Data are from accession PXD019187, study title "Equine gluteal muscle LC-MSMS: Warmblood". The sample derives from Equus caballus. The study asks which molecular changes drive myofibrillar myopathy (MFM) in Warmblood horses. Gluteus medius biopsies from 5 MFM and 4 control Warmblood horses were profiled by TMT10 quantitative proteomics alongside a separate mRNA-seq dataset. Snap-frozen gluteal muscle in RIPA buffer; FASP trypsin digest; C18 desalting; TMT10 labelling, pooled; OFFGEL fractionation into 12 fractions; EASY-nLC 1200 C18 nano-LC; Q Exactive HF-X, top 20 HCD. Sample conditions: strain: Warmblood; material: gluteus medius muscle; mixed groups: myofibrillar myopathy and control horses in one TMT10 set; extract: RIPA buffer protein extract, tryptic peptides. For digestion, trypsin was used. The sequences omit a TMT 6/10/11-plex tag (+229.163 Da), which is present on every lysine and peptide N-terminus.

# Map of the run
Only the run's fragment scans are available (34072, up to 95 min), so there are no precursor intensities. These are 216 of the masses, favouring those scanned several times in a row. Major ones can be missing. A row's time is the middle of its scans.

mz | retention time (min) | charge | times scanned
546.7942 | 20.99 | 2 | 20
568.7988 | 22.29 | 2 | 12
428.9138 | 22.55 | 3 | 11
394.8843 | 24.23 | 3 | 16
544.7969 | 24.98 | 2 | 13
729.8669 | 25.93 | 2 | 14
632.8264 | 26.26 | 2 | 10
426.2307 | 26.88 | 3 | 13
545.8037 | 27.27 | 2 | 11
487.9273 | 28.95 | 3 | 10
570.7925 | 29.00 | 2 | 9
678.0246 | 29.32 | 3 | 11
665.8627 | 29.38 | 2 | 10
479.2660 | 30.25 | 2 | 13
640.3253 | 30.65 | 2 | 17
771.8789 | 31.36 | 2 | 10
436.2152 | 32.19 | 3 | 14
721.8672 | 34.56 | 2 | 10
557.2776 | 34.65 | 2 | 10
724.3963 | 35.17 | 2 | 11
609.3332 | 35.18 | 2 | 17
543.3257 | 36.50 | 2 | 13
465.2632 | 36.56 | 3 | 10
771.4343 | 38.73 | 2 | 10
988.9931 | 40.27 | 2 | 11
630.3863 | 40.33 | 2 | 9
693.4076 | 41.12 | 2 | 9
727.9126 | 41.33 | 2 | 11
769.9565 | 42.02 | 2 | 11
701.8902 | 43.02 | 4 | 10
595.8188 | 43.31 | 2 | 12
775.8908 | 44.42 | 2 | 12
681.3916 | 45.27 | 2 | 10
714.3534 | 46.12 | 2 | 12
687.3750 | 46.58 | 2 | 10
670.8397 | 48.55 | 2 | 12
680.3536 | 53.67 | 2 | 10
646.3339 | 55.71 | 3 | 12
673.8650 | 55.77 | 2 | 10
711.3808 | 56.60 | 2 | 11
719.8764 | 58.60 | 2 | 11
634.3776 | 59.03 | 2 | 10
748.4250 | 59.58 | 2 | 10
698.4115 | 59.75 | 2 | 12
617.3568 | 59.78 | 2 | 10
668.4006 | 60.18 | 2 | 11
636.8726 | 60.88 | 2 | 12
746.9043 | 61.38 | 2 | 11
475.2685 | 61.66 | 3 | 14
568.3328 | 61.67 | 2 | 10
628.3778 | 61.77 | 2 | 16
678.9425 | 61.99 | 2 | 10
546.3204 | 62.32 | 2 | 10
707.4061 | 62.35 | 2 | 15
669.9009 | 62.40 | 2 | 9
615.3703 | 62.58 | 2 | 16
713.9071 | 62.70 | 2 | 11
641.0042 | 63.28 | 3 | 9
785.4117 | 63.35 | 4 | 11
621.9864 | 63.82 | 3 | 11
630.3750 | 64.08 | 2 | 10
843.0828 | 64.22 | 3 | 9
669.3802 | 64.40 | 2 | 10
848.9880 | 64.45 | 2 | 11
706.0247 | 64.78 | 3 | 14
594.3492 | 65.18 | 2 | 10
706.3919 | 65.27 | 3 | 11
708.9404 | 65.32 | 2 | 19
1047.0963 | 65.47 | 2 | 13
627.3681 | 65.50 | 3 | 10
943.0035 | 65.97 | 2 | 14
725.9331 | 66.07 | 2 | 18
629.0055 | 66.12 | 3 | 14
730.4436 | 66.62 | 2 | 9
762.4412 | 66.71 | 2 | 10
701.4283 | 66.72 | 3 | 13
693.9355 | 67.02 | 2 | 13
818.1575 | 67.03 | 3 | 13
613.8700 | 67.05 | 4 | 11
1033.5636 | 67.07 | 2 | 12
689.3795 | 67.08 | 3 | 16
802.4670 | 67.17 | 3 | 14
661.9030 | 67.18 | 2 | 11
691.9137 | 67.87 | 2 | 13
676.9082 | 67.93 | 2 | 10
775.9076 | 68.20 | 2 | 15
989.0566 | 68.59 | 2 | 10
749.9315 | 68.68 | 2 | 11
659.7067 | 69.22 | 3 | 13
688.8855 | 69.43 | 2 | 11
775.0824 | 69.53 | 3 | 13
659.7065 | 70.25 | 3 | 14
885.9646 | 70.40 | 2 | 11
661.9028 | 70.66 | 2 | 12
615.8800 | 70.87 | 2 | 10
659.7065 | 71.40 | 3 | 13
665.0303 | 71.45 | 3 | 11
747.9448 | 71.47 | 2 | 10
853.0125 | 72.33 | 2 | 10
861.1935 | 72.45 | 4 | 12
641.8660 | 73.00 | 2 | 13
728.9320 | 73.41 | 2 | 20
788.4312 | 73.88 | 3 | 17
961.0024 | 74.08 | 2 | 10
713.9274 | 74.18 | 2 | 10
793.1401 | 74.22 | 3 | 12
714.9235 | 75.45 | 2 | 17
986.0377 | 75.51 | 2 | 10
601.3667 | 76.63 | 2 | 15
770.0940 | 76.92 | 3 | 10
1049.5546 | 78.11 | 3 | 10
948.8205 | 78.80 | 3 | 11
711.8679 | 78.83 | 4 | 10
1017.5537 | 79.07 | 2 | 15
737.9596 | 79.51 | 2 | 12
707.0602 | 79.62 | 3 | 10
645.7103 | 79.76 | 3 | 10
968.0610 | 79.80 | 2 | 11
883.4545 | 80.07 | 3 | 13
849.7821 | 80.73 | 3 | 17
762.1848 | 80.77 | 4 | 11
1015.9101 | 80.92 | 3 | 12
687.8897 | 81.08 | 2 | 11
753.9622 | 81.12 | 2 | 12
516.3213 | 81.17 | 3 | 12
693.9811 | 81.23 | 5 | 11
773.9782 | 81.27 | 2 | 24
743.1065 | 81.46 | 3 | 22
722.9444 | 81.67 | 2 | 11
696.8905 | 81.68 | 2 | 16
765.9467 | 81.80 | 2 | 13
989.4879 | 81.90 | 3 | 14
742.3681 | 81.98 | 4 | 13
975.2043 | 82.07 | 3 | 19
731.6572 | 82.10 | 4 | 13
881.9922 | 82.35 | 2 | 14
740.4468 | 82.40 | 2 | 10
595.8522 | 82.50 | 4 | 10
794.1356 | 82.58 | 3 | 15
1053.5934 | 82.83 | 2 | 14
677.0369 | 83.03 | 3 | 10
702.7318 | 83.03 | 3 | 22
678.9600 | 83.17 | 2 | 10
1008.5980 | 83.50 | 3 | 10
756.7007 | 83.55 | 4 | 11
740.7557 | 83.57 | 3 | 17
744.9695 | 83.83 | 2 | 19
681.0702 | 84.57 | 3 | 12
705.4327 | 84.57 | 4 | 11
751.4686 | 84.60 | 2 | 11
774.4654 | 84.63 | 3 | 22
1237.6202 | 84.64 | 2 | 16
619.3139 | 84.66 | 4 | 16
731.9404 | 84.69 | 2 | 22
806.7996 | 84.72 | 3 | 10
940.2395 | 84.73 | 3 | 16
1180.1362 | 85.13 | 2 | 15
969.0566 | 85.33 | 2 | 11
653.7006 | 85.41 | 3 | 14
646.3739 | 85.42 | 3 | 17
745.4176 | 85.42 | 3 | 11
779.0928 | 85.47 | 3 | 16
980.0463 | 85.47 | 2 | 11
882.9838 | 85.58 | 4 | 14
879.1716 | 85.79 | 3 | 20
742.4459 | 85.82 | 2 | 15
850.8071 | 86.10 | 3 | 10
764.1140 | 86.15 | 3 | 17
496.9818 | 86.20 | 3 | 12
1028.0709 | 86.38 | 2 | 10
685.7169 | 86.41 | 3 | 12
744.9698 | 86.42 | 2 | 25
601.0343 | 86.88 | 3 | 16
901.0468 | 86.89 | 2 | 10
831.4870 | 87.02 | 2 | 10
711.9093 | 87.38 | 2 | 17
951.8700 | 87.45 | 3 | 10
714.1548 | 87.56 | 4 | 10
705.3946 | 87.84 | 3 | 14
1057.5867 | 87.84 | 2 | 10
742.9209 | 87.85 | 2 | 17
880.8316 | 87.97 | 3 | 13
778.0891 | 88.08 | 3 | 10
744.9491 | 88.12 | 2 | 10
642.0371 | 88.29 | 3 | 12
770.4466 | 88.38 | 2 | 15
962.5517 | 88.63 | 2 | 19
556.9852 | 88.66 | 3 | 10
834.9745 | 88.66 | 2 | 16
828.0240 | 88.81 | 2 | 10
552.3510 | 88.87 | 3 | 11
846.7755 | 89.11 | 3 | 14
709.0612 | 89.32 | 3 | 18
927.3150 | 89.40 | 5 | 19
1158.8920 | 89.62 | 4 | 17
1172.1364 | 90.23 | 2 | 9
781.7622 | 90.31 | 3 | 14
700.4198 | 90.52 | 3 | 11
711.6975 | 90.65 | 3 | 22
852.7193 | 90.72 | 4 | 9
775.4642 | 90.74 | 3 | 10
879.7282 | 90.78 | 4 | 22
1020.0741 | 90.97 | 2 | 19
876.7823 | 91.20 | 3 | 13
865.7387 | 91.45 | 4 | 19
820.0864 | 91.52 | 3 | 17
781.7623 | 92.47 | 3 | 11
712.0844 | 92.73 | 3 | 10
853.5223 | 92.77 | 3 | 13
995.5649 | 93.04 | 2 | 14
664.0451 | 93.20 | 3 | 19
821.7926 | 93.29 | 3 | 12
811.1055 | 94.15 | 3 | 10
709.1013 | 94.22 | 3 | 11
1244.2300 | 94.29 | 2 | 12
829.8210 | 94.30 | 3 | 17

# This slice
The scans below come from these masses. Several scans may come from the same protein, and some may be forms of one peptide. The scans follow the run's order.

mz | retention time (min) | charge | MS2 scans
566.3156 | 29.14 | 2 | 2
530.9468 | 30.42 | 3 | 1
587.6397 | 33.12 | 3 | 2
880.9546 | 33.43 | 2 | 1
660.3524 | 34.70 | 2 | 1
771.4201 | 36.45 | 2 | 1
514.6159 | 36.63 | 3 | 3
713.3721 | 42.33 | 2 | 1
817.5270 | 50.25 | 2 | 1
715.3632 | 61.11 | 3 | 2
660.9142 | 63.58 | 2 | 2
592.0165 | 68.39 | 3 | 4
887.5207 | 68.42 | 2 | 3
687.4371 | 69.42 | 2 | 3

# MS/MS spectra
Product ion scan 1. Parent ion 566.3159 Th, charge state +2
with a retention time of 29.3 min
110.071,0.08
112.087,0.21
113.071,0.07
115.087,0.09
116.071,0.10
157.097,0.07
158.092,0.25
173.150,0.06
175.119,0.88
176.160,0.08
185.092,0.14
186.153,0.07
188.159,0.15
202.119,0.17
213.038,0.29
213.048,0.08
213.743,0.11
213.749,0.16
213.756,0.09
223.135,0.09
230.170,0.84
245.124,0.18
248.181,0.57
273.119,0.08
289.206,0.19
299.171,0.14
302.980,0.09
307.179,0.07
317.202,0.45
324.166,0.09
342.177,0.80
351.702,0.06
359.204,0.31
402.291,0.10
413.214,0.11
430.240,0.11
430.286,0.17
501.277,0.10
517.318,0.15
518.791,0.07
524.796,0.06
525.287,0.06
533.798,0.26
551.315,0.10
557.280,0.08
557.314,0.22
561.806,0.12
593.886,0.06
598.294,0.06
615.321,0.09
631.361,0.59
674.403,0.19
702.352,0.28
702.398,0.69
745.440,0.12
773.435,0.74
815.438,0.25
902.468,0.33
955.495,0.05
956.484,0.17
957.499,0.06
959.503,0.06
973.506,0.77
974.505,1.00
Assignments: 175.119 -> y1 +R; 359.204 -> y3 +PS; 430.240 -> y4 +A; 501.277 -> y5 +A; 615.321 -> y6 +N; 702.352 -> y7 +S; 815.438 -> y8 +I; 317.202 -> b1 +S; 430.286 -> b2 +I; 517.318 -> b3 +S; 631.361 -> b4 +N; 702.398 -> b5 +A; 773.435 -> b6 +A; 158.092 -> y1-NH3; 245.124 -> y2-NH3; 342.177 -> y3-NH3; 413.214 -> y4-NH3; 598.294 -> y6-NH3; 289.206 -> a1; 402.291 -> a2; 674.403 -> a5; 745.440 -> a6; 557.314 -> parent-H2O²⁺; 157.097 -> PS-CO internal; 185.092 -> PS internal; 273.119 -> SNA internal; 112.087 -> Imm-R-NH3; 230.170 -> tag ion
Hits: {"SISNAAPSR": 0.99}
Protein: Muscle-restricted coiled-coil protein (CAVIN4, F7A8K8)

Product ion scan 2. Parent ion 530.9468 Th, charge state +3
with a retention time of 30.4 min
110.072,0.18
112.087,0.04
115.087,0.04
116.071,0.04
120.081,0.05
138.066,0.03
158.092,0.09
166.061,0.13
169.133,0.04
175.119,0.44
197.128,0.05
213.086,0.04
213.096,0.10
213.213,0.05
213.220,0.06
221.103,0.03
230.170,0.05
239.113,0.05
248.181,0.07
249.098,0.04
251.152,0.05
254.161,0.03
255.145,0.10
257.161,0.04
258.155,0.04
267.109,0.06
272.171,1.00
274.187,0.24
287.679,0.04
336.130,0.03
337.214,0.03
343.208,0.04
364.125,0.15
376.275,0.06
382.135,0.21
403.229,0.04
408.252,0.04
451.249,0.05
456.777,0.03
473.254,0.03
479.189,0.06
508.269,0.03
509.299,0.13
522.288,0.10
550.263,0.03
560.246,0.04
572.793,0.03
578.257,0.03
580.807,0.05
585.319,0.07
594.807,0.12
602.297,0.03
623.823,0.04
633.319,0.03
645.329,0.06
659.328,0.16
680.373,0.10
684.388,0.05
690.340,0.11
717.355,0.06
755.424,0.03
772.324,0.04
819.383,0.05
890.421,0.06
Assignments: 175.119 -> y1 +R; 274.187 -> y2 +V; 403.229 -> y3 +E; 633.319 -> y5 +TE; 690.340 -> y6 +G; 819.383 -> y7 +E; 890.421 -> y8 +A; 623.823 -> y11²⁺ +RTV; 251.152 -> b2²⁺ +DR; 451.249 -> b6²⁺; 594.807 -> b9²⁺ +GTE; 659.328 -> b10²⁺ +E; 158.092 -> y1-NH3; 257.161 -> y2-NH3; 585.319 -> b3-NH3; 684.388 -> b4-NH3; 755.424 -> b5-NH3; 112.087 -> Imm-R-NH3; 230.170 -> tag ion
Hits: {"DRTVAEGTEEVR": 0.99}
Protein: Muscle-restricted coiled-coil protein (CAVIN4, F7A8K8)

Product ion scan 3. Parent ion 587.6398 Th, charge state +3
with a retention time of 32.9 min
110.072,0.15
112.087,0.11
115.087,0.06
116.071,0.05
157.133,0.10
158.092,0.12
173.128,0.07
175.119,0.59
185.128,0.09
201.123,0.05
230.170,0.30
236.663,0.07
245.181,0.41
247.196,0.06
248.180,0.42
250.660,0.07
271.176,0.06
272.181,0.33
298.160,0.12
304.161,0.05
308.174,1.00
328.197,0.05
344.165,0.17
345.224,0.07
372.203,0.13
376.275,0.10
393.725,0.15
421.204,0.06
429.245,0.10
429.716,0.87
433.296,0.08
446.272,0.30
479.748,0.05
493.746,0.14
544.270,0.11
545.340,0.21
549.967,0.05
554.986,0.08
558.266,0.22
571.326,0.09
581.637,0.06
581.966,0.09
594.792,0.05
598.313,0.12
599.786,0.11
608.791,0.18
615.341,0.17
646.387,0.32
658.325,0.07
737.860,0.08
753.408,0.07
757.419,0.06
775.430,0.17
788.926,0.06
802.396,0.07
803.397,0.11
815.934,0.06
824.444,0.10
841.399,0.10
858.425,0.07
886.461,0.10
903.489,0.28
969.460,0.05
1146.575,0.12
Assignments: 175.119 -> y1 +R; 345.224 -> y3 +GL; 446.272 -> y4 +T; 545.340 -> y5 +V; 646.387 -> y6 +T; 775.430 -> y7 +E; 903.489 -> y8 +Q; 1146.575 -> y10 +QD; 250.660 -> b2²⁺ +RN; 615.341 -> b3 +D; 308.174 -> b3²⁺; 372.203 -> b4²⁺ +Q; 858.425 -> b5 +D; 429.716 -> b5²⁺; 493.746 -> b6²⁺ +Q; 558.266 -> b7²⁺ +E; 608.791 -> b8²⁺ +T; 658.325 -> b9²⁺ +V; 158.092 -> y1-NH3; 271.176 -> y2-NH3; 328.197 -> y3-NH3; 429.245 -> y4-NH3; 757.419 -> y7-H2O; 886.461 -> y8-NH3; 598.313 -> b3-NH3; 841.399 -> b5-NH3; 421.204 -> b5-NH3²⁺; 969.460 -> b6-NH3; 599.786 -> b8-H2O²⁺; 581.637 -> parent-H2O³⁺; 581.966 -> parent-NH3³⁺; 173.128 -> TV-CO internal; 201.123 -> TV internal; 112.087 -> Imm-R-NH3; 230.170 -> tag ion
Hits: {"RNDQDQETVTGLR": 0.99}
Protein: Nebulin (NEB, F6U1P4)

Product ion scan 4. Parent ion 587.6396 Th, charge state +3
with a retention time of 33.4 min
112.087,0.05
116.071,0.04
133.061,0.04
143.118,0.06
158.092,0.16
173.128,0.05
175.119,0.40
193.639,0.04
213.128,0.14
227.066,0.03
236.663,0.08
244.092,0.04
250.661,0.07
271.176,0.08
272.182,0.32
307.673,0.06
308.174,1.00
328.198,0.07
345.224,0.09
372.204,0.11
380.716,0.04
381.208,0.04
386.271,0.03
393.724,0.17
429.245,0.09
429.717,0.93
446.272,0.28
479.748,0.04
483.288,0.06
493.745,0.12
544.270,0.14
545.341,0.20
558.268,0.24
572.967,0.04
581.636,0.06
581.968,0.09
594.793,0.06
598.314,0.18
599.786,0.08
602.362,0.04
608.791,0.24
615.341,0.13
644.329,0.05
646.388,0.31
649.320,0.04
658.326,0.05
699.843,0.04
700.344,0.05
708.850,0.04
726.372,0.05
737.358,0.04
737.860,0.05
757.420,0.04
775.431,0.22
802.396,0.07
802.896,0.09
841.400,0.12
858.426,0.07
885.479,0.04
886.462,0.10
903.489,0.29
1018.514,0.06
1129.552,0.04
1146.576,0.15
Same precursor as scan 3 and at about the same time. Shared peaks include scan 3's y1, y3, y4, y5, y6, y7, y8 and y10.
Assignments: 175.119 -> y1 +R; 345.224 -> y3 +GL; 446.272 -> y4 +T; 545.341 -> y5 +V; 646.388 -> y6 +T; 775.431 -> y7 +E; 903.489 -> y8 +Q; 1018.514 -> y9 +D; 1146.576 -> y10 +Q; 386.271 -> b1 +R; 193.639 -> b1²⁺; 250.661 -> b2²⁺ +N; 615.341 -> b3 +D; 308.174 -> b3²⁺; 372.204 -> b4²⁺ +Q; 858.426 -> b5 +D; 429.717 -> b5²⁺; 493.745 -> b6²⁺ +Q; 558.268 -> b7²⁺ +E; 608.791 -> b8²⁺ +T; 658.326 -> b9²⁺ +V; 708.850 -> b10²⁺ +T; 737.358 -> b11²⁺ +G; 158.092 -> y1-NH3; 271.176 -> y2-NH3; 328.198 -> y3-NH3; 429.245 -> y4-NH3; 757.420 -> y7-H2O; 885.479 -> y8-H2O; 886.462 -> y8-NH3; 1129.552 -> y10-NH3; 483.288 -> b2-NH3; 598.314 -> b3-NH3; 726.372 -> b4-NH3; 841.400 -> b5-NH3; 599.786 -> b8-H2O²⁺; 649.320 -> b9-H2O²⁺; 699.843 -> b10-H2O²⁺; 581.636 -> parent-H2O³⁺; 581.968 -> parent-NH3³⁺; 244.092 -> DQ internal; 112.087 -> Imm-R-NH3; 700.344 -> b10-H2O²⁺ 13C; 737.860 -> b11²⁺ 13C
Hits: {"RNDQDQETVTGLR": 0.99}
Protein: Nebulin (NEB, F6U1P4)

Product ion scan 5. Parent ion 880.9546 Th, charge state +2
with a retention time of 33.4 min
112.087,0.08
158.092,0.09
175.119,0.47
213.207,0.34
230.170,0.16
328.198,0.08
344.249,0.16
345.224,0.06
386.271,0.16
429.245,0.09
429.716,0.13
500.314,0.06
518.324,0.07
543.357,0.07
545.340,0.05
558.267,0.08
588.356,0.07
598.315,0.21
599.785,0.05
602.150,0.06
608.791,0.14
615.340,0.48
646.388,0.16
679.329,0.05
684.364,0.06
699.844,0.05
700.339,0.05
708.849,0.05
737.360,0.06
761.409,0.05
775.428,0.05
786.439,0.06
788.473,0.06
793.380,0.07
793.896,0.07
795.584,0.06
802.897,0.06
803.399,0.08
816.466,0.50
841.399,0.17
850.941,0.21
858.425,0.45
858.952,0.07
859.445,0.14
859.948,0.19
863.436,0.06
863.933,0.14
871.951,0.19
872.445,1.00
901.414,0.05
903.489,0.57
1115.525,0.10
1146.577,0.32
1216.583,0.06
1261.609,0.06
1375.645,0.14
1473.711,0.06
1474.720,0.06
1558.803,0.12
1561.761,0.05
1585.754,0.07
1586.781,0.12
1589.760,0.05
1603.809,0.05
Same neutral mass as scan 4, at another charge and at about the same time. Shared peaks include that scan's b11²⁺, y1, y3, y5, y6, y7, y8 and y10.
Assignments: 175.119 -> y1 +R; 345.224 -> y3 +GL; 545.340 -> y5 +VT; 646.388 -> y6 +T; 775.428 -> y7 +E; 903.489 -> y8 +Q; 1146.577 -> y10 +QD; 1261.609 -> y11 +D; 1375.645 -> y12 +N; 386.271 -> b1 +R; 500.314 -> b2 +N; 615.340 -> b3 +D; 858.425 -> b5 +QD; 1115.525 -> b7 +QE; 558.267 -> b7²⁺; 1216.583 -> b8 +T; 608.791 -> b8²⁺; 708.849 -> b10²⁺ +VT; 1473.711 -> b11 +G; 737.360 -> b11²⁺; 793.896 -> b12²⁺ +L; 158.092 -> y1-NH3; 328.198 -> y3-NH3; 429.245 -> y4-NH3; 598.315 -> b3-NH3; 841.399 -> b5-NH3; 599.785 -> b8-H2O²⁺; 699.844 -> b10-H2O²⁺; 700.339 -> b10-NH3²⁺; 871.951 -> parent-H2O²⁺; 872.445 -> parent-NH3²⁺; 112.087 -> Imm-R-NH3; 230.170 -> tag ion; 1474.720 -> b11 13C
Hits: {"RNDQDQETVTGLR": 0.99}
Protein: Nebulin (NEB, F6U1P4)

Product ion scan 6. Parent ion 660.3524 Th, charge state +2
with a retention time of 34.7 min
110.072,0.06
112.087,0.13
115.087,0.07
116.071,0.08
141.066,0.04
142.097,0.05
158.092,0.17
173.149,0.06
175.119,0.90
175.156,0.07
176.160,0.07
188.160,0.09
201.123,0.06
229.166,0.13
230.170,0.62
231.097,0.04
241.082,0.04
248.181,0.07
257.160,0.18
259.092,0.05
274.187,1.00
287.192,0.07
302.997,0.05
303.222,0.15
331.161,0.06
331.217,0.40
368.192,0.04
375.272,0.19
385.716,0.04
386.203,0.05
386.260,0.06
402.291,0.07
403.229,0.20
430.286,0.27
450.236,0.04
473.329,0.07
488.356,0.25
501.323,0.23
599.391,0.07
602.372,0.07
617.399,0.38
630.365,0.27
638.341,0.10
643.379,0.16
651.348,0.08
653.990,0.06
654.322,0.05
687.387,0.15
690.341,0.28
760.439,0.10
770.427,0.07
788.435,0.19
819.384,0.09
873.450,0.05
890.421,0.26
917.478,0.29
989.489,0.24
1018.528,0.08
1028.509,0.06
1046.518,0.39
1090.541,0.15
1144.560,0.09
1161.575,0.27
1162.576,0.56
Relative to scan 2, this peptide measures about 271.13 Da lighter. The peaks in common include that scan's y1, y2, y3, y6, y7 and y8.
Assignments: 175.119 -> y1 +R; 274.187 -> y2 +V; 403.229 -> y3 +E; 690.341 -> y6 +GTE; 819.384 -> y7 +E; 890.421 -> y8 +A; 989.489 -> y9 +V; 331.217 -> b1 +T; 430.286 -> b2 +V; 501.323 -> b3 +A; 630.365 -> b4 +E; 687.387 -> b5 +G; 788.435 -> b6 +T; 917.478 -> b7 +E; 1046.518 -> b8 +E; 158.092 -> y1-NH3; 257.160 -> y2-NH3; 386.203 -> y3-NH3; 770.427 -> b6-H2O; 1028.509 -> b8-H2O; 303.222 -> a1; 402.291 -> a2; 473.329 -> a3; 602.372 -> a4; 760.439 -> a6; 1018.528 -> a8; 651.348 -> parent-H2O²⁺; 231.097 -> TE internal; 241.082 -> EE-H2O internal; 259.092 -> EE internal; 112.087 -> Imm-R-NH3; 230.170 -> tag ion
Hits: {"TVAEGTEEVR": 0.99}
Protein: Muscle-restricted coiled-coil protein (CAVIN4, F7A8K8)

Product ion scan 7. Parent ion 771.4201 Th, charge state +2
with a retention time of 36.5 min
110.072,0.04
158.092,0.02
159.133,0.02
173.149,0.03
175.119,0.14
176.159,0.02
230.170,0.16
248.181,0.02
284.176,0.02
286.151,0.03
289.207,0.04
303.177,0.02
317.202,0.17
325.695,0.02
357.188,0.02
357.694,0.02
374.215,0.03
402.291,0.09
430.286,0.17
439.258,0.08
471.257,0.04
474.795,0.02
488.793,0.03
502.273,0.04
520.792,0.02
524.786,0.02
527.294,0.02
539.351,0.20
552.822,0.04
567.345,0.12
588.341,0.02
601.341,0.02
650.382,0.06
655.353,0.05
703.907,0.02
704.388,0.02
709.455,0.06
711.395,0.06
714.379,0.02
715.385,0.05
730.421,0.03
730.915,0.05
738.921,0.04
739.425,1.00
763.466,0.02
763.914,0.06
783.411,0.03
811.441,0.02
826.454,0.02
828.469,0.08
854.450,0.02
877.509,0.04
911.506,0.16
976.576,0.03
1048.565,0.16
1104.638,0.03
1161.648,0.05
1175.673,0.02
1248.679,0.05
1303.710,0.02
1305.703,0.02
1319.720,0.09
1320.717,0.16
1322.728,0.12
Assignments: 175.119 -> y1 +R; 303.177 -> y2 +Q; 374.215 -> y3 +A; 502.273 -> y4 +Q; 601.341 -> y5 +V; 715.385 -> y6 +N; 828.469 -> y7 +I; 317.202 -> b1 +S; 430.286 -> b2 +L; 567.345 -> b3 +H; 714.379 -> b4 +M[Oxidation]; 471.257 -> b6²⁺ +IN; 520.792 -> b7²⁺ +V; 158.092 -> y1-NH3; 286.151 -> y2-NH3; 357.188 -> y3-NH3; 811.441 -> y7-NH3; 911.506 -> y8-CH4SO; 1048.565 -> y9-CH4SO; 1161.648 -> y10-CH4SO; 650.382 -> b4-CH4SO; 763.466 -> b5-CH4SO; 877.509 -> b6-CH4SO; 976.576 -> b7-CH4SO; 1104.638 -> b8-CH4SO; 1175.673 -> b9-CH4SO; 289.207 -> a1; 402.291 -> a2; 539.351 -> a3; 739.425 -> parent-CH4SO²⁺; 110.072 -> Imm-H; 230.170 -> tag ion
Hits: {"SLHM[Oxidation]INVQAQR": 0.99}
Protein: Nebulin (NEB, F6U1P4)

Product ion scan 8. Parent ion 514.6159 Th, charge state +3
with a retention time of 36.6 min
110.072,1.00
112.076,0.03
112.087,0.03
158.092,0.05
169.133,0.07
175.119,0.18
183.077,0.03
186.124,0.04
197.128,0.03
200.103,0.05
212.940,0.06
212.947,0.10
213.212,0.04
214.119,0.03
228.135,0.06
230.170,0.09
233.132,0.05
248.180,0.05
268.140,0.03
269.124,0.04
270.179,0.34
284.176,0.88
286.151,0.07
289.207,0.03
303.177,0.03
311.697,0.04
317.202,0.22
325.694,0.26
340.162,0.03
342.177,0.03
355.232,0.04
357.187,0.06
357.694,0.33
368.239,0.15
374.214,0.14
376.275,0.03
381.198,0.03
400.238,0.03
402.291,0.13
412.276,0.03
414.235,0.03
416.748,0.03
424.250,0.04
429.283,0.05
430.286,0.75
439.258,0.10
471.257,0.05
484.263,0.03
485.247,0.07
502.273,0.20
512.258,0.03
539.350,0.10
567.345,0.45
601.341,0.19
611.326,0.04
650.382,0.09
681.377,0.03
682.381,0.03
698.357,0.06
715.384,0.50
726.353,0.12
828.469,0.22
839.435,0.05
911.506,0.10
The same neutral mass as scan 7, in a different charge state and at about the same time. Shared peaks include that scan's b6²⁺, y1, y2, y3, y4, y5, y6 and y7.
Assignments: 175.119 -> y1 +R; 303.177 -> y2 +Q; 374.214 -> y3 +A; 502.273 -> y4 +Q; 601.341 -> y5 +V; 715.384 -> y6 +N; 828.469 -> y7 +I; 317.202 -> b1 +S; 430.286 -> b2 +L; 567.345 -> b3 +H; 284.176 -> b3²⁺; 357.694 -> b4²⁺ +M[Oxidation]; 414.235 -> b5²⁺ +I; 471.257 -> b6²⁺ +N; 158.092 -> y1-NH3; 286.151 -> y2-NH3; 357.187 -> y3-NH3; 484.263 -> y4-H2O; 485.247 -> y4-NH3; 698.357 -> y6-NH3; 911.506 -> y8-CH4SO; 412.276 -> b2-H2O; 650.382 -> b4-CH4SO; 289.207 -> a1; 402.291 -> a2; 539.350 -> a3; 186.124 -> NV-CO internal; 200.103 -> QA internal; 214.119 -> NV internal; 228.135 -> IN internal; 342.177 -> NVQ internal; 110.072 -> Imm-H; 112.087 -> Imm-R-NH3; 230.170 -> tag ion
Hits: {"SLHM[Oxidation]INVQAQR": 0.99}
Protein: Nebulin (NEB, F6U1P4)

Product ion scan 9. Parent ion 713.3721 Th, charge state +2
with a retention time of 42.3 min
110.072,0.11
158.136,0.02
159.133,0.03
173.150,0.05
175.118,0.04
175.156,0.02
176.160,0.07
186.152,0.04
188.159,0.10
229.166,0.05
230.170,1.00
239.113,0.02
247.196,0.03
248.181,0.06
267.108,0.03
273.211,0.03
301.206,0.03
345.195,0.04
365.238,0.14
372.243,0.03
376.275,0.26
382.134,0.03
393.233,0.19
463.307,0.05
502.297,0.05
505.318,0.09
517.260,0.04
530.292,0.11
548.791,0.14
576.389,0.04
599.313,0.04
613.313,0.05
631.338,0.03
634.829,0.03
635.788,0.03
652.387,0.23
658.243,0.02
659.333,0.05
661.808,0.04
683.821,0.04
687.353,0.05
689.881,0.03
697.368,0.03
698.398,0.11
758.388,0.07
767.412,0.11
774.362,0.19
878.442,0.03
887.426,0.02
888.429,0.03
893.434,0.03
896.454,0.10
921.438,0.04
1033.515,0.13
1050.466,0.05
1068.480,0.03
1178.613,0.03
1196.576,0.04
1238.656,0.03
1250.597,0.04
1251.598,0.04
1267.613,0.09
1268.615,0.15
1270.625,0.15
Assignments: 376.275 -> y1 +K; 505.318 -> y2 +E; 652.387 -> y3 +F; 767.412 -> y4 +D; 896.454 -> y5 +E; 1033.515 -> y6 +H; 517.260 -> y6²⁺; 393.233 -> b1 +Y; 530.292 -> b2 +H; 659.333 -> b3 +E; 774.362 -> b4 +D; 1050.466 -> b6 +FE; 878.442 -> y5-H2O; 365.238 -> a1; 502.297 -> a2; 631.338 -> a3; 382.134 -> HED internal; 110.072 -> Imm-H; 230.170 -> tag ion
Hits: {"YHEDFEK": 0.99}
Protein: Nebulin (NEB, F6U1P4)
Probable second peptide in the scan: QAEEAEEQSNTNLSK (3+), giving 463.307 -> y2; 576.389 -> y3; 687.353 -> b4; 758.388 -> b5; 887.426 -> b6

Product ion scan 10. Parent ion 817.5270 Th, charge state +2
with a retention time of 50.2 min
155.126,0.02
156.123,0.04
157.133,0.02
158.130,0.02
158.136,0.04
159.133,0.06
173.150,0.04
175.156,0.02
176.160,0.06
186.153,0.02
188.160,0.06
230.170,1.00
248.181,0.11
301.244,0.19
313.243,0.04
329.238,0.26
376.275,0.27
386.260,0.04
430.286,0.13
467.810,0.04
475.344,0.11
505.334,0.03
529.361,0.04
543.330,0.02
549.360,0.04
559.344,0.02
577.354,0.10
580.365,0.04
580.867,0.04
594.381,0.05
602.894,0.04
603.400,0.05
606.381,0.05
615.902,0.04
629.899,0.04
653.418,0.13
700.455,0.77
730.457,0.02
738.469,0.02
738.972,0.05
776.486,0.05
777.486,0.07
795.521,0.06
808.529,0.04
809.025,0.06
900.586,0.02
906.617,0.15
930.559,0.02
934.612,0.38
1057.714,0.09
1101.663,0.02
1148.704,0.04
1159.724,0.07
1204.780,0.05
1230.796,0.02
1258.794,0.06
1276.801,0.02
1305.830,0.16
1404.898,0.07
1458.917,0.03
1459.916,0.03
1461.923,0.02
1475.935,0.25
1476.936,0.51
Assignments: 376.275 -> y1 +K; 475.344 -> y2 +V; 603.400 -> y3 +Q; 700.455 -> y4 +P; 1057.714 -> y5 +K; 529.361 -> y5²⁺; 1204.780 -> y6 +F; 602.894 -> y6²⁺; 1305.830 -> y7 +T; 653.418 -> y7²⁺; 329.238 -> b1 +V; 430.286 -> b2 +T; 577.354 -> b3 +F; 934.612 -> b4 +K; 467.810 -> b4²⁺; 1159.724 -> b6 +PQ; 580.365 -> b6²⁺; 1258.794 -> b7 +V; 629.899 -> b7²⁺; 594.381 -> y6-NH3²⁺; 559.344 -> b3-H2O; 301.244 -> a1; 549.360 -> a3; 906.617 -> a4; 1230.796 -> a7; 808.529 -> parent-H2O²⁺; 809.025 -> parent-NH3²⁺; 505.334 -> FK internal; 606.381 -> TFK internal; 230.170 -> tag ion; 580.867 -> b6²⁺ 13C
Hits: {"VTFKPQVK": 0.99}
Protein: Muscle-restricted coiled-coil protein (CAVIN4, F7A8K8)

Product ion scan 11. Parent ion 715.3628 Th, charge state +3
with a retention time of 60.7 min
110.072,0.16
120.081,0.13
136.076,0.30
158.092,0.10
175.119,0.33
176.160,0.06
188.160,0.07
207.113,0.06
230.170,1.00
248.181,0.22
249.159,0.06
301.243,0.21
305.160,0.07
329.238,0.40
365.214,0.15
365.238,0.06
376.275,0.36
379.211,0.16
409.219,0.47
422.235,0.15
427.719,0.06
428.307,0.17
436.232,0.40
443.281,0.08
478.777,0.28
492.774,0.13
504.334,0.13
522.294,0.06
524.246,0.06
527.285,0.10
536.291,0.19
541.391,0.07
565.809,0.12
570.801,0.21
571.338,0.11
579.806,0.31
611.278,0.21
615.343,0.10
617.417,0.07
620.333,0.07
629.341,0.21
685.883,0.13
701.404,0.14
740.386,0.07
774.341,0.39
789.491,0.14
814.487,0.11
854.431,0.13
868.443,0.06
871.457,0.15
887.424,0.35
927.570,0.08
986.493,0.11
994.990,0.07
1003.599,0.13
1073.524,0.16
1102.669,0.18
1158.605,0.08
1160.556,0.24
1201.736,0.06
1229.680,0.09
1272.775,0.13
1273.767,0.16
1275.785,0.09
Assignments: 175.119 -> y1 +R; 409.219 -> y3 +SF; 524.246 -> y4 +D; 611.278 -> y5 +S; 774.341 -> y6 +Y; 887.424 -> y7 +L; 986.493 -> y8 +V; 1073.524 -> y9 +S; 1160.556 -> y10 +S; 379.211 -> b4²⁺; 871.457 -> b5 +N; 436.232 -> b5²⁺; 492.774 -> b6²⁺ +I; 536.291 -> b7²⁺ +S; 1158.605 -> b8 +S; 579.806 -> b8²⁺; 629.341 -> b9²⁺ +V; 685.883 -> b10²⁺ +L; 868.443 -> b13²⁺ +YSD; 158.092 -> y1-NH3; 305.160 -> y2-NH3; 740.386 -> b4-NH3; 854.431 -> b5-NH3; 427.719 -> b5-NH3²⁺; 527.285 -> b7-H2O²⁺; 570.801 -> b8-H2O²⁺; 620.333 -> b9-H2O²⁺; 120.081 -> Imm-F; 136.076 -> Imm-Y; 230.170 -> tag ion
Hits: {"RNQENISSVLYSDSFR": 0.99}
Protein: Nebulin (NEB, F6U1P4)
Probable second peptide in the scan: VVGSELIQK (2+), giving 376.275 -> y1; 428.307 -> b2; 504.334 -> y2; 617.417 -> y3; 701.404 -> b5; 814.487 -> b6; 927.570 -> b7; 1003.599 -> y7; 1102.669 -> y8

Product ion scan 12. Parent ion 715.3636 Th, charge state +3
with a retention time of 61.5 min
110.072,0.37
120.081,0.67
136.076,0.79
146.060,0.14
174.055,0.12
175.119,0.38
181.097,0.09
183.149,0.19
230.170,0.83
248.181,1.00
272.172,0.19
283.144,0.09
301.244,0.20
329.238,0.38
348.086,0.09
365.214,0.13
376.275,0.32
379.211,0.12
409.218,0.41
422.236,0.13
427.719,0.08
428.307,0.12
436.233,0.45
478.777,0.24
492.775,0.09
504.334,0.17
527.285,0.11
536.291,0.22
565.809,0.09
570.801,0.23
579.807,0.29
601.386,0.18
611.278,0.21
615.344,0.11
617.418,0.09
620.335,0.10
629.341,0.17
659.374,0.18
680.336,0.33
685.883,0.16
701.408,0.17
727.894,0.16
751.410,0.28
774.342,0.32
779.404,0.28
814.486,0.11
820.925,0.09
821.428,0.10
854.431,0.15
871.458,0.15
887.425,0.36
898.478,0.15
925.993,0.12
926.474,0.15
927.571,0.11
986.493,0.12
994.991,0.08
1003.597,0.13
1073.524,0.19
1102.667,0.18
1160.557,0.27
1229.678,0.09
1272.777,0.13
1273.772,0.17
Same precursor as scan 11. Shared peaks include scan 11's y1, y3, y5, y6, y7, y8, y9 and y10.
Assignments: 175.119 -> y1 +R; 409.218 -> y3 +SF; 611.278 -> y5 +SD; 774.342 -> y6 +Y; 887.425 -> y7 +L; 986.493 -> y8 +V; 1073.524 -> y9 +S; 1160.557 -> y10 +S; 379.211 -> b4²⁺; 871.458 -> b5 +N; 436.233 -> b5²⁺; 492.775 -> b6²⁺ +I; 536.291 -> b7²⁺ +S; 579.807 -> b8²⁺ +S; 629.341 -> b9²⁺ +V; 685.883 -> b10²⁺ +L; 854.431 -> b5-NH3; 427.719 -> b5-NH3²⁺; 527.285 -> b7-H2O²⁺; 570.801 -> b8-H2O²⁺; 620.335 -> b9-H2O²⁺; 120.081 -> Imm-F; 136.076 -> Imm-Y; 230.170 -> tag ion
Hits: {"RNQENISSVLYSDSFR": 0.99}
Protein: Nebulin (NEB, F6U1P4)

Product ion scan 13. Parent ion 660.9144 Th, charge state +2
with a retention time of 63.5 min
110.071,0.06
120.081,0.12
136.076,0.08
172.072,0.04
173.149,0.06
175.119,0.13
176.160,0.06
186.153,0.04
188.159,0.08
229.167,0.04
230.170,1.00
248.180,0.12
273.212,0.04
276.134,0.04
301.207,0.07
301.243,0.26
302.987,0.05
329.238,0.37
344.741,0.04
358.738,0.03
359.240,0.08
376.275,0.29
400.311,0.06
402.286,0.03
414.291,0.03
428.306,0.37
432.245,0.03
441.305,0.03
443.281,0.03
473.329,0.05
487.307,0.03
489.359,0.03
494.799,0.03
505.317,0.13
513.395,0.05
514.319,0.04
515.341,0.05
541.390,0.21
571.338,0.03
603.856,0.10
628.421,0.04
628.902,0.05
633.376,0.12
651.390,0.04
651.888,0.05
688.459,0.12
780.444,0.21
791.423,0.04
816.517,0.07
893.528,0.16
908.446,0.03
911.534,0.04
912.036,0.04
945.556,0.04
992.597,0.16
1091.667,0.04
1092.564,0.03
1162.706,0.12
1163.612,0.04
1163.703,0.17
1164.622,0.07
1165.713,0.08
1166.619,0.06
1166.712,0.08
Assignments: 376.275 -> y1 +K; 505.317 -> y2 +E; 633.376 -> y3 +Q; 780.444 -> y4 +F; 893.528 -> y5 +I; 992.597 -> y6 +V; 329.238 -> b1 +V; 428.306 -> b2 +V; 541.390 -> b3 +I; 688.459 -> b4 +F; 816.517 -> b5 +Q; 945.556 -> b6 +E; 487.307 -> y2-H2O; 301.243 -> a1; 400.311 -> a2; 513.395 -> a3; 276.134 -> FQ internal; 120.081 -> Imm-F; 230.170 -> tag ion
Hits: {"VVIFQEK": 0.99}
Protein: Muscle-restricted coiled-coil protein (CAVIN4, F7A8K8)

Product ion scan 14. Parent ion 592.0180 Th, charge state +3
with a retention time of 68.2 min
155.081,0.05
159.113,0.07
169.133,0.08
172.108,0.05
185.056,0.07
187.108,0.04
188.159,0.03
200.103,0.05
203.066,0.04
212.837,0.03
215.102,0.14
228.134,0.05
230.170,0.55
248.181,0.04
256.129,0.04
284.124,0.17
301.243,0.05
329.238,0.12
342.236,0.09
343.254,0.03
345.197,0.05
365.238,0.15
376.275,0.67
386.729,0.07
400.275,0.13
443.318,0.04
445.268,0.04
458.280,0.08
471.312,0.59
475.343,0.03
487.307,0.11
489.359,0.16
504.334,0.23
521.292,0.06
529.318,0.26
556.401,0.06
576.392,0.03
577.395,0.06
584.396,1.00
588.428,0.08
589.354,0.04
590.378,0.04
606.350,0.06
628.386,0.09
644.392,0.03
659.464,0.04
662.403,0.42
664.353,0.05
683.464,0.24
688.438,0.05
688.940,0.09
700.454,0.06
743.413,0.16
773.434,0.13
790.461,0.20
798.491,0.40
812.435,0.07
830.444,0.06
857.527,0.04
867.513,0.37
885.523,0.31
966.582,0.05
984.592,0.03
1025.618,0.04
Assignments: 376.275 -> y1 +K; 504.334 -> y2 +Q; 662.403 -> y4 +AS; 790.461 -> y5 +Q; 445.268 -> y6²⁺ +V; 329.238 -> b1 +V; 400.275 -> b2 +A; 471.312 -> b3 +A; 584.396 -> b4 +I; 683.464 -> b5 +V; 798.491 -> b6 +D; 885.523 -> b7 +S; 984.592 -> b8 +V; 487.307 -> y2-NH3; 644.392 -> y4-H2O; 773.434 -> y5-NH3; 386.729 -> y5-H2O²⁺; 867.513 -> b7-H2O; 966.582 -> b8-H2O; 301.243 -> a1; 443.318 -> a3; 556.401 -> a4; 857.527 -> a7; 159.113 -> SV-CO internal; 172.108 -> QA-CO internal; 185.056 -> DS-H2O internal; 187.108 -> SV internal; 200.103 -> QA internal; 203.066 -> DS internal; 215.102 -> VD internal; 228.134 -> VQ internal; 230.170 -> tag ion
Hits: {"VAAIVDSVQASQK": 0.99}
Protein: Muscle-restricted coiled-coil protein (CAVIN4, F7A8K8)

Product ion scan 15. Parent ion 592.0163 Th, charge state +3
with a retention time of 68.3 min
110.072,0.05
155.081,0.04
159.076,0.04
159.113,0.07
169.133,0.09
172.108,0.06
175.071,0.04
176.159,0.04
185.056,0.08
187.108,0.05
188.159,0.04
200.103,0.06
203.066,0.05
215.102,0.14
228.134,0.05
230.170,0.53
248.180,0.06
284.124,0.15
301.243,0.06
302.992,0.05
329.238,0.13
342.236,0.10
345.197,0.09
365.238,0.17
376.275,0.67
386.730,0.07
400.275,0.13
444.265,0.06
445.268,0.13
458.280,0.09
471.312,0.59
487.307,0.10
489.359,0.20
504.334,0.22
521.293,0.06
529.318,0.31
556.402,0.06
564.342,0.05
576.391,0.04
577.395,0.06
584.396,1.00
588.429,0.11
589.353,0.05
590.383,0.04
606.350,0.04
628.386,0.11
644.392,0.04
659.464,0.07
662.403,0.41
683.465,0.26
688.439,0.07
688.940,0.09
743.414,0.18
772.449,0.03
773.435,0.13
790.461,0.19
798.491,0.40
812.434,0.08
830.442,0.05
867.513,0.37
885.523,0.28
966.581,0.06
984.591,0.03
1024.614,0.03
Same precursor as scan 14 and at about the same time. The peaks in common include that scan's b6, b7, b8, y1, y2, y4, y5 and y6²⁺.
Assignments: 376.275 -> y1 +K; 504.334 -> y2 +Q; 662.403 -> y4 +AS; 790.461 -> y5 +Q; 445.268 -> y6²⁺ +V; 329.238 -> b1 +V; 400.275 -> b2 +A; 471.312 -> b3 +A; 584.396 -> b4 +I; 683.465 -> b5 +V; 798.491 -> b6 +D; 885.523 -> b7 +S; 984.591 -> b8 +V; 487.307 -> y2-NH3; 644.392 -> y4-H2O; 772.449 -> y5-H2O; 773.435 -> y5-NH3; 386.730 -> y5-H2O²⁺; 867.513 -> b7-H2O; 966.581 -> b8-H2O; 301.243 -> a1; 556.402 -> a4; 159.076 -> AS internal; 159.113 -> SV-CO internal; 172.108 -> QA-CO internal; 175.071 -> DS-CO internal; 185.056 -> DS-H2O internal; 187.108 -> SV internal; 200.103 -> QA internal; 203.066 -> DS internal; 215.102 -> VD internal; 228.134 -> VQ internal; 230.170 -> tag ion
Hits: {"VAAIVDSVQASQK": 0.99}
Protein: Muscle-restricted coiled-coil protein (CAVIN4, F7A8K8)

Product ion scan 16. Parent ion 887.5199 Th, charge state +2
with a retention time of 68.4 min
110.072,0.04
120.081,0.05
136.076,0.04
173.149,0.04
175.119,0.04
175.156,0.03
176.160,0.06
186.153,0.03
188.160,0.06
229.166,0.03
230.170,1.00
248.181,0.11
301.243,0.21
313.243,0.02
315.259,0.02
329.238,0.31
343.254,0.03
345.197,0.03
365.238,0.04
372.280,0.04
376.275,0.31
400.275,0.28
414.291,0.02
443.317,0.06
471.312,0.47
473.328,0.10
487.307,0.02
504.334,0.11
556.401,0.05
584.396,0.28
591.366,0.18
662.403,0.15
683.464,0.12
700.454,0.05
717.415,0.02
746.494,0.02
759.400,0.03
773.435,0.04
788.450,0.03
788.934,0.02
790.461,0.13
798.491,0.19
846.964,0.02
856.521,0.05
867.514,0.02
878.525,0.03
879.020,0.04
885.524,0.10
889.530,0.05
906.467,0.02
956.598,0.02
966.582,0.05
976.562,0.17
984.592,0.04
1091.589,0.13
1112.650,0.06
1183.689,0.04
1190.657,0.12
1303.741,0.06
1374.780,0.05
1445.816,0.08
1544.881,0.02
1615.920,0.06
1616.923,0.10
The same neutral mass as scan 15, in a different charge state and at about the same time. The peaks in common include that scan's b5, b6, b7, b8, y1, y2, y4 and y5.
Assignments: 376.275 -> y1 +K; 504.334 -> y2 +Q; 591.366 -> y3 +S; 662.403 -> y4 +A; 790.461 -> y5 +Q; 889.530 -> y6 +V; 976.562 -> y7 +S; 1091.589 -> y8 +D; 1190.657 -> y9 +V; 1303.741 -> y10 +I; 1374.780 -> y11 +A; 1445.816 -> y12 +A; 329.238 -> b1 +V; 400.275 -> b2 +A; 471.312 -> b3 +A; 584.396 -> b4 +I; 683.464 -> b5 +V; 798.491 -> b6 +D; 885.524 -> b7 +S; 984.592 -> b8 +V; 1112.650 -> b9 +Q; 1183.689 -> b10 +A; 487.307 -> y2-NH3; 773.435 -> y5-NH3; 867.514 -> b7-H2O; 966.582 -> b8-H2O; 301.243 -> a1; 372.280 -> a2; 443.317 -> a3; 556.401 -> a4; 956.598 -> a8; 878.525 -> parent-H2O²⁺; 879.020 -> parent-NH3²⁺; 230.170 -> tag ion
Hits: {"VAAIVDSVQASQK": 0.99}
Protein: Muscle-restricted coiled-coil protein (CAVIN4, F7A8K8)

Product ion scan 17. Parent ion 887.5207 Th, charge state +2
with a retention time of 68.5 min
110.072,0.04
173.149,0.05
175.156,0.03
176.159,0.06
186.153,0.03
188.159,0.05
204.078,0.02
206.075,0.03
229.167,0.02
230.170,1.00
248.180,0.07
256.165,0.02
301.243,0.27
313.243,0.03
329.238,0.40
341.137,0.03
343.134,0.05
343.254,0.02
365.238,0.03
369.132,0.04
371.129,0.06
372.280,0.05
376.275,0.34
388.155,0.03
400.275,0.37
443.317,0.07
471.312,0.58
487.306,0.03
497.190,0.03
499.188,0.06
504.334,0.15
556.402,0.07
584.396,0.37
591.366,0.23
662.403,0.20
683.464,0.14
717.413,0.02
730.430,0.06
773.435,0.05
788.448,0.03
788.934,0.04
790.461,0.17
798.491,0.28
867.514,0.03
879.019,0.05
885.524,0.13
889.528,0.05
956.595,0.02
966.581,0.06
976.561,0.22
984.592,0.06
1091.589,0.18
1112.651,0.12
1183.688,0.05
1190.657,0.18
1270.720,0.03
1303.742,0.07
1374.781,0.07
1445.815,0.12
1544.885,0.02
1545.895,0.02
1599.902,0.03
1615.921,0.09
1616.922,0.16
Same neutral mass as scan 15, in a different charge state and at about the same time. The peaks in common include that scan's b5, b6, b7, b8, y1, y2, y4 and y5.
Assignments: 376.275 -> y1 +K; 504.334 -> y2 +Q; 591.366 -> y3 +S; 662.403 -> y4 +A; 790.461 -> y5 +Q; 889.528 -> y6 +V; 976.561 -> y7 +S; 1091.589 -> y8 +D; 1190.657 -> y9 +V; 1303.742 -> y10 +I; 1374.781 -> y11 +A; 1445.815 -> y12 +A; 329.238 -> b1 +V; 400.275 -> b2 +A; 471.312 -> b3 +A; 584.396 -> b4 +I; 683.464 -> b5 +V; 798.491 -> b6 +D; 885.524 -> b7 +S; 984.592 -> b8 +V; 1112.651 -> b9 +Q; 1183.688 -> b10 +A; 1270.720 -> b11 +S; 487.306 -> y2-NH3; 773.435 -> y5-NH3; 867.514 -> b7-H2O; 966.581 -> b8-H2O; 301.243 -> a1; 372.280 -> a2; 443.317 -> a3; 556.402 -> a4; 956.595 -> a8; 879.019 -> parent-NH3²⁺; 256.165 -> AAI internal; 230.170 -> tag ion
Hits: {"VAAIVDSVQASQK": 0.99}
Protein: Muscle-restricted coiled-coil protein (CAVIN4, F7A8K8)

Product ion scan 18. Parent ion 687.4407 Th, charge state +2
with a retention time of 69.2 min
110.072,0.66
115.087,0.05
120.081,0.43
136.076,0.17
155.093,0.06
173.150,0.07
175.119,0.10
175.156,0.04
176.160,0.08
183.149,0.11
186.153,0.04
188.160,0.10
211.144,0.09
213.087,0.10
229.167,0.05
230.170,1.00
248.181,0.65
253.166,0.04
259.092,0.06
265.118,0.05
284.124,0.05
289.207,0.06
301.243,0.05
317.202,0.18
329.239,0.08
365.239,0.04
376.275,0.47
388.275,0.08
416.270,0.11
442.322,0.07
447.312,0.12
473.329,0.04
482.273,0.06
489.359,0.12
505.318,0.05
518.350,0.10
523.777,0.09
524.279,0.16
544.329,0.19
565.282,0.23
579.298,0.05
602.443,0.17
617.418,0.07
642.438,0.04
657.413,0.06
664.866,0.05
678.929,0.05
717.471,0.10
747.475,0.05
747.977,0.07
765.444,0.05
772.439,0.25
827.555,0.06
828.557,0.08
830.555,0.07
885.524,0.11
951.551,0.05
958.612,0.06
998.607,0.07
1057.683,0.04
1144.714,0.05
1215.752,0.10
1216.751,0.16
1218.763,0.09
Assignments: 376.275 -> y1 +K; 489.359 -> y2 +L; 602.443 -> y3 +L; 717.471 -> y4 +D; 830.555 -> y5 +I; 958.612 -> y6 +Q; 1057.683 -> y7 +V; 317.202 -> b1 +S; 416.270 -> b2 +V; 544.329 -> b3 +Q; 657.413 -> b4 +I; 772.439 -> b5 +D; 885.524 -> b6 +L; 998.607 -> b7 +L; 289.207 -> a1; 388.275 -> a2; 678.929 -> parent-NH3²⁺; 230.170 -> tag ion
Hits: {"SVQIDLLK": 0.99}
Protein: Muscle-restricted coiled-coil protein (CAVIN4, F7A8K8)
Probable second peptide in the scan: GYDLRPDAIPIVAAK (3+), giving 447.312 -> y2; 518.350 -> y3; 565.282 -> b3; 617.418 -> y4; 827.555 -> y6

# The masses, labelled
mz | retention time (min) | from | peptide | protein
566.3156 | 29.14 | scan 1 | SISNAAPSR | CAVIN4
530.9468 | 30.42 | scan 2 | DRTVAEGTEEVR | CAVIN4
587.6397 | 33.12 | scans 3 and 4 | RNDQDQETVTGLR | NEB
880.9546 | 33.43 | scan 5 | RNDQDQETVTGLR | NEB
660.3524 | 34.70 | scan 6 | TVAEGTEEVR | CAVIN4
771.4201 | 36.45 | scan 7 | SLHM[Oxidation]INVQAQR | NEB
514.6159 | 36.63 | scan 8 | SLHM[Oxidation]INVQAQR | NEB
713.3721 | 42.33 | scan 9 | YHEDFEK | NEB
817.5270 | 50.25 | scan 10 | VTFKPQVK | CAVIN4
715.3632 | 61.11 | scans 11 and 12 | RNQENISSVLYSDSFR | NEB
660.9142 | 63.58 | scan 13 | VVIFQEK | CAVIN4
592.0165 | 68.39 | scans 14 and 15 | VAAIVDSVQASQK | CAVIN4
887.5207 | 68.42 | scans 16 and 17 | VAAIVDSVQASQK | CAVIN4
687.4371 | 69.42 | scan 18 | SVQIDLLK | CAVIN4

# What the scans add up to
- Scans 1, 2, 6, 10, 13, 14, 15, 16, 17 and 18: 7 peptides of Muscle-restricted coiled-coil protein (CAVIN4, F7A8K8). These scans cover residues 40-52, 67-74, 132-138, 257-265, 278-289 and 341-348 of its 363 residues.
- Scans 3, 4, 5, 7, 8, 9, 11 and 12: 4 peptides of Nebulin (NEB, F6U1P4). These scans cover residues 7790-7805, 7836-7842, 7885-7897 and 7920-7930 of its 8067 residues.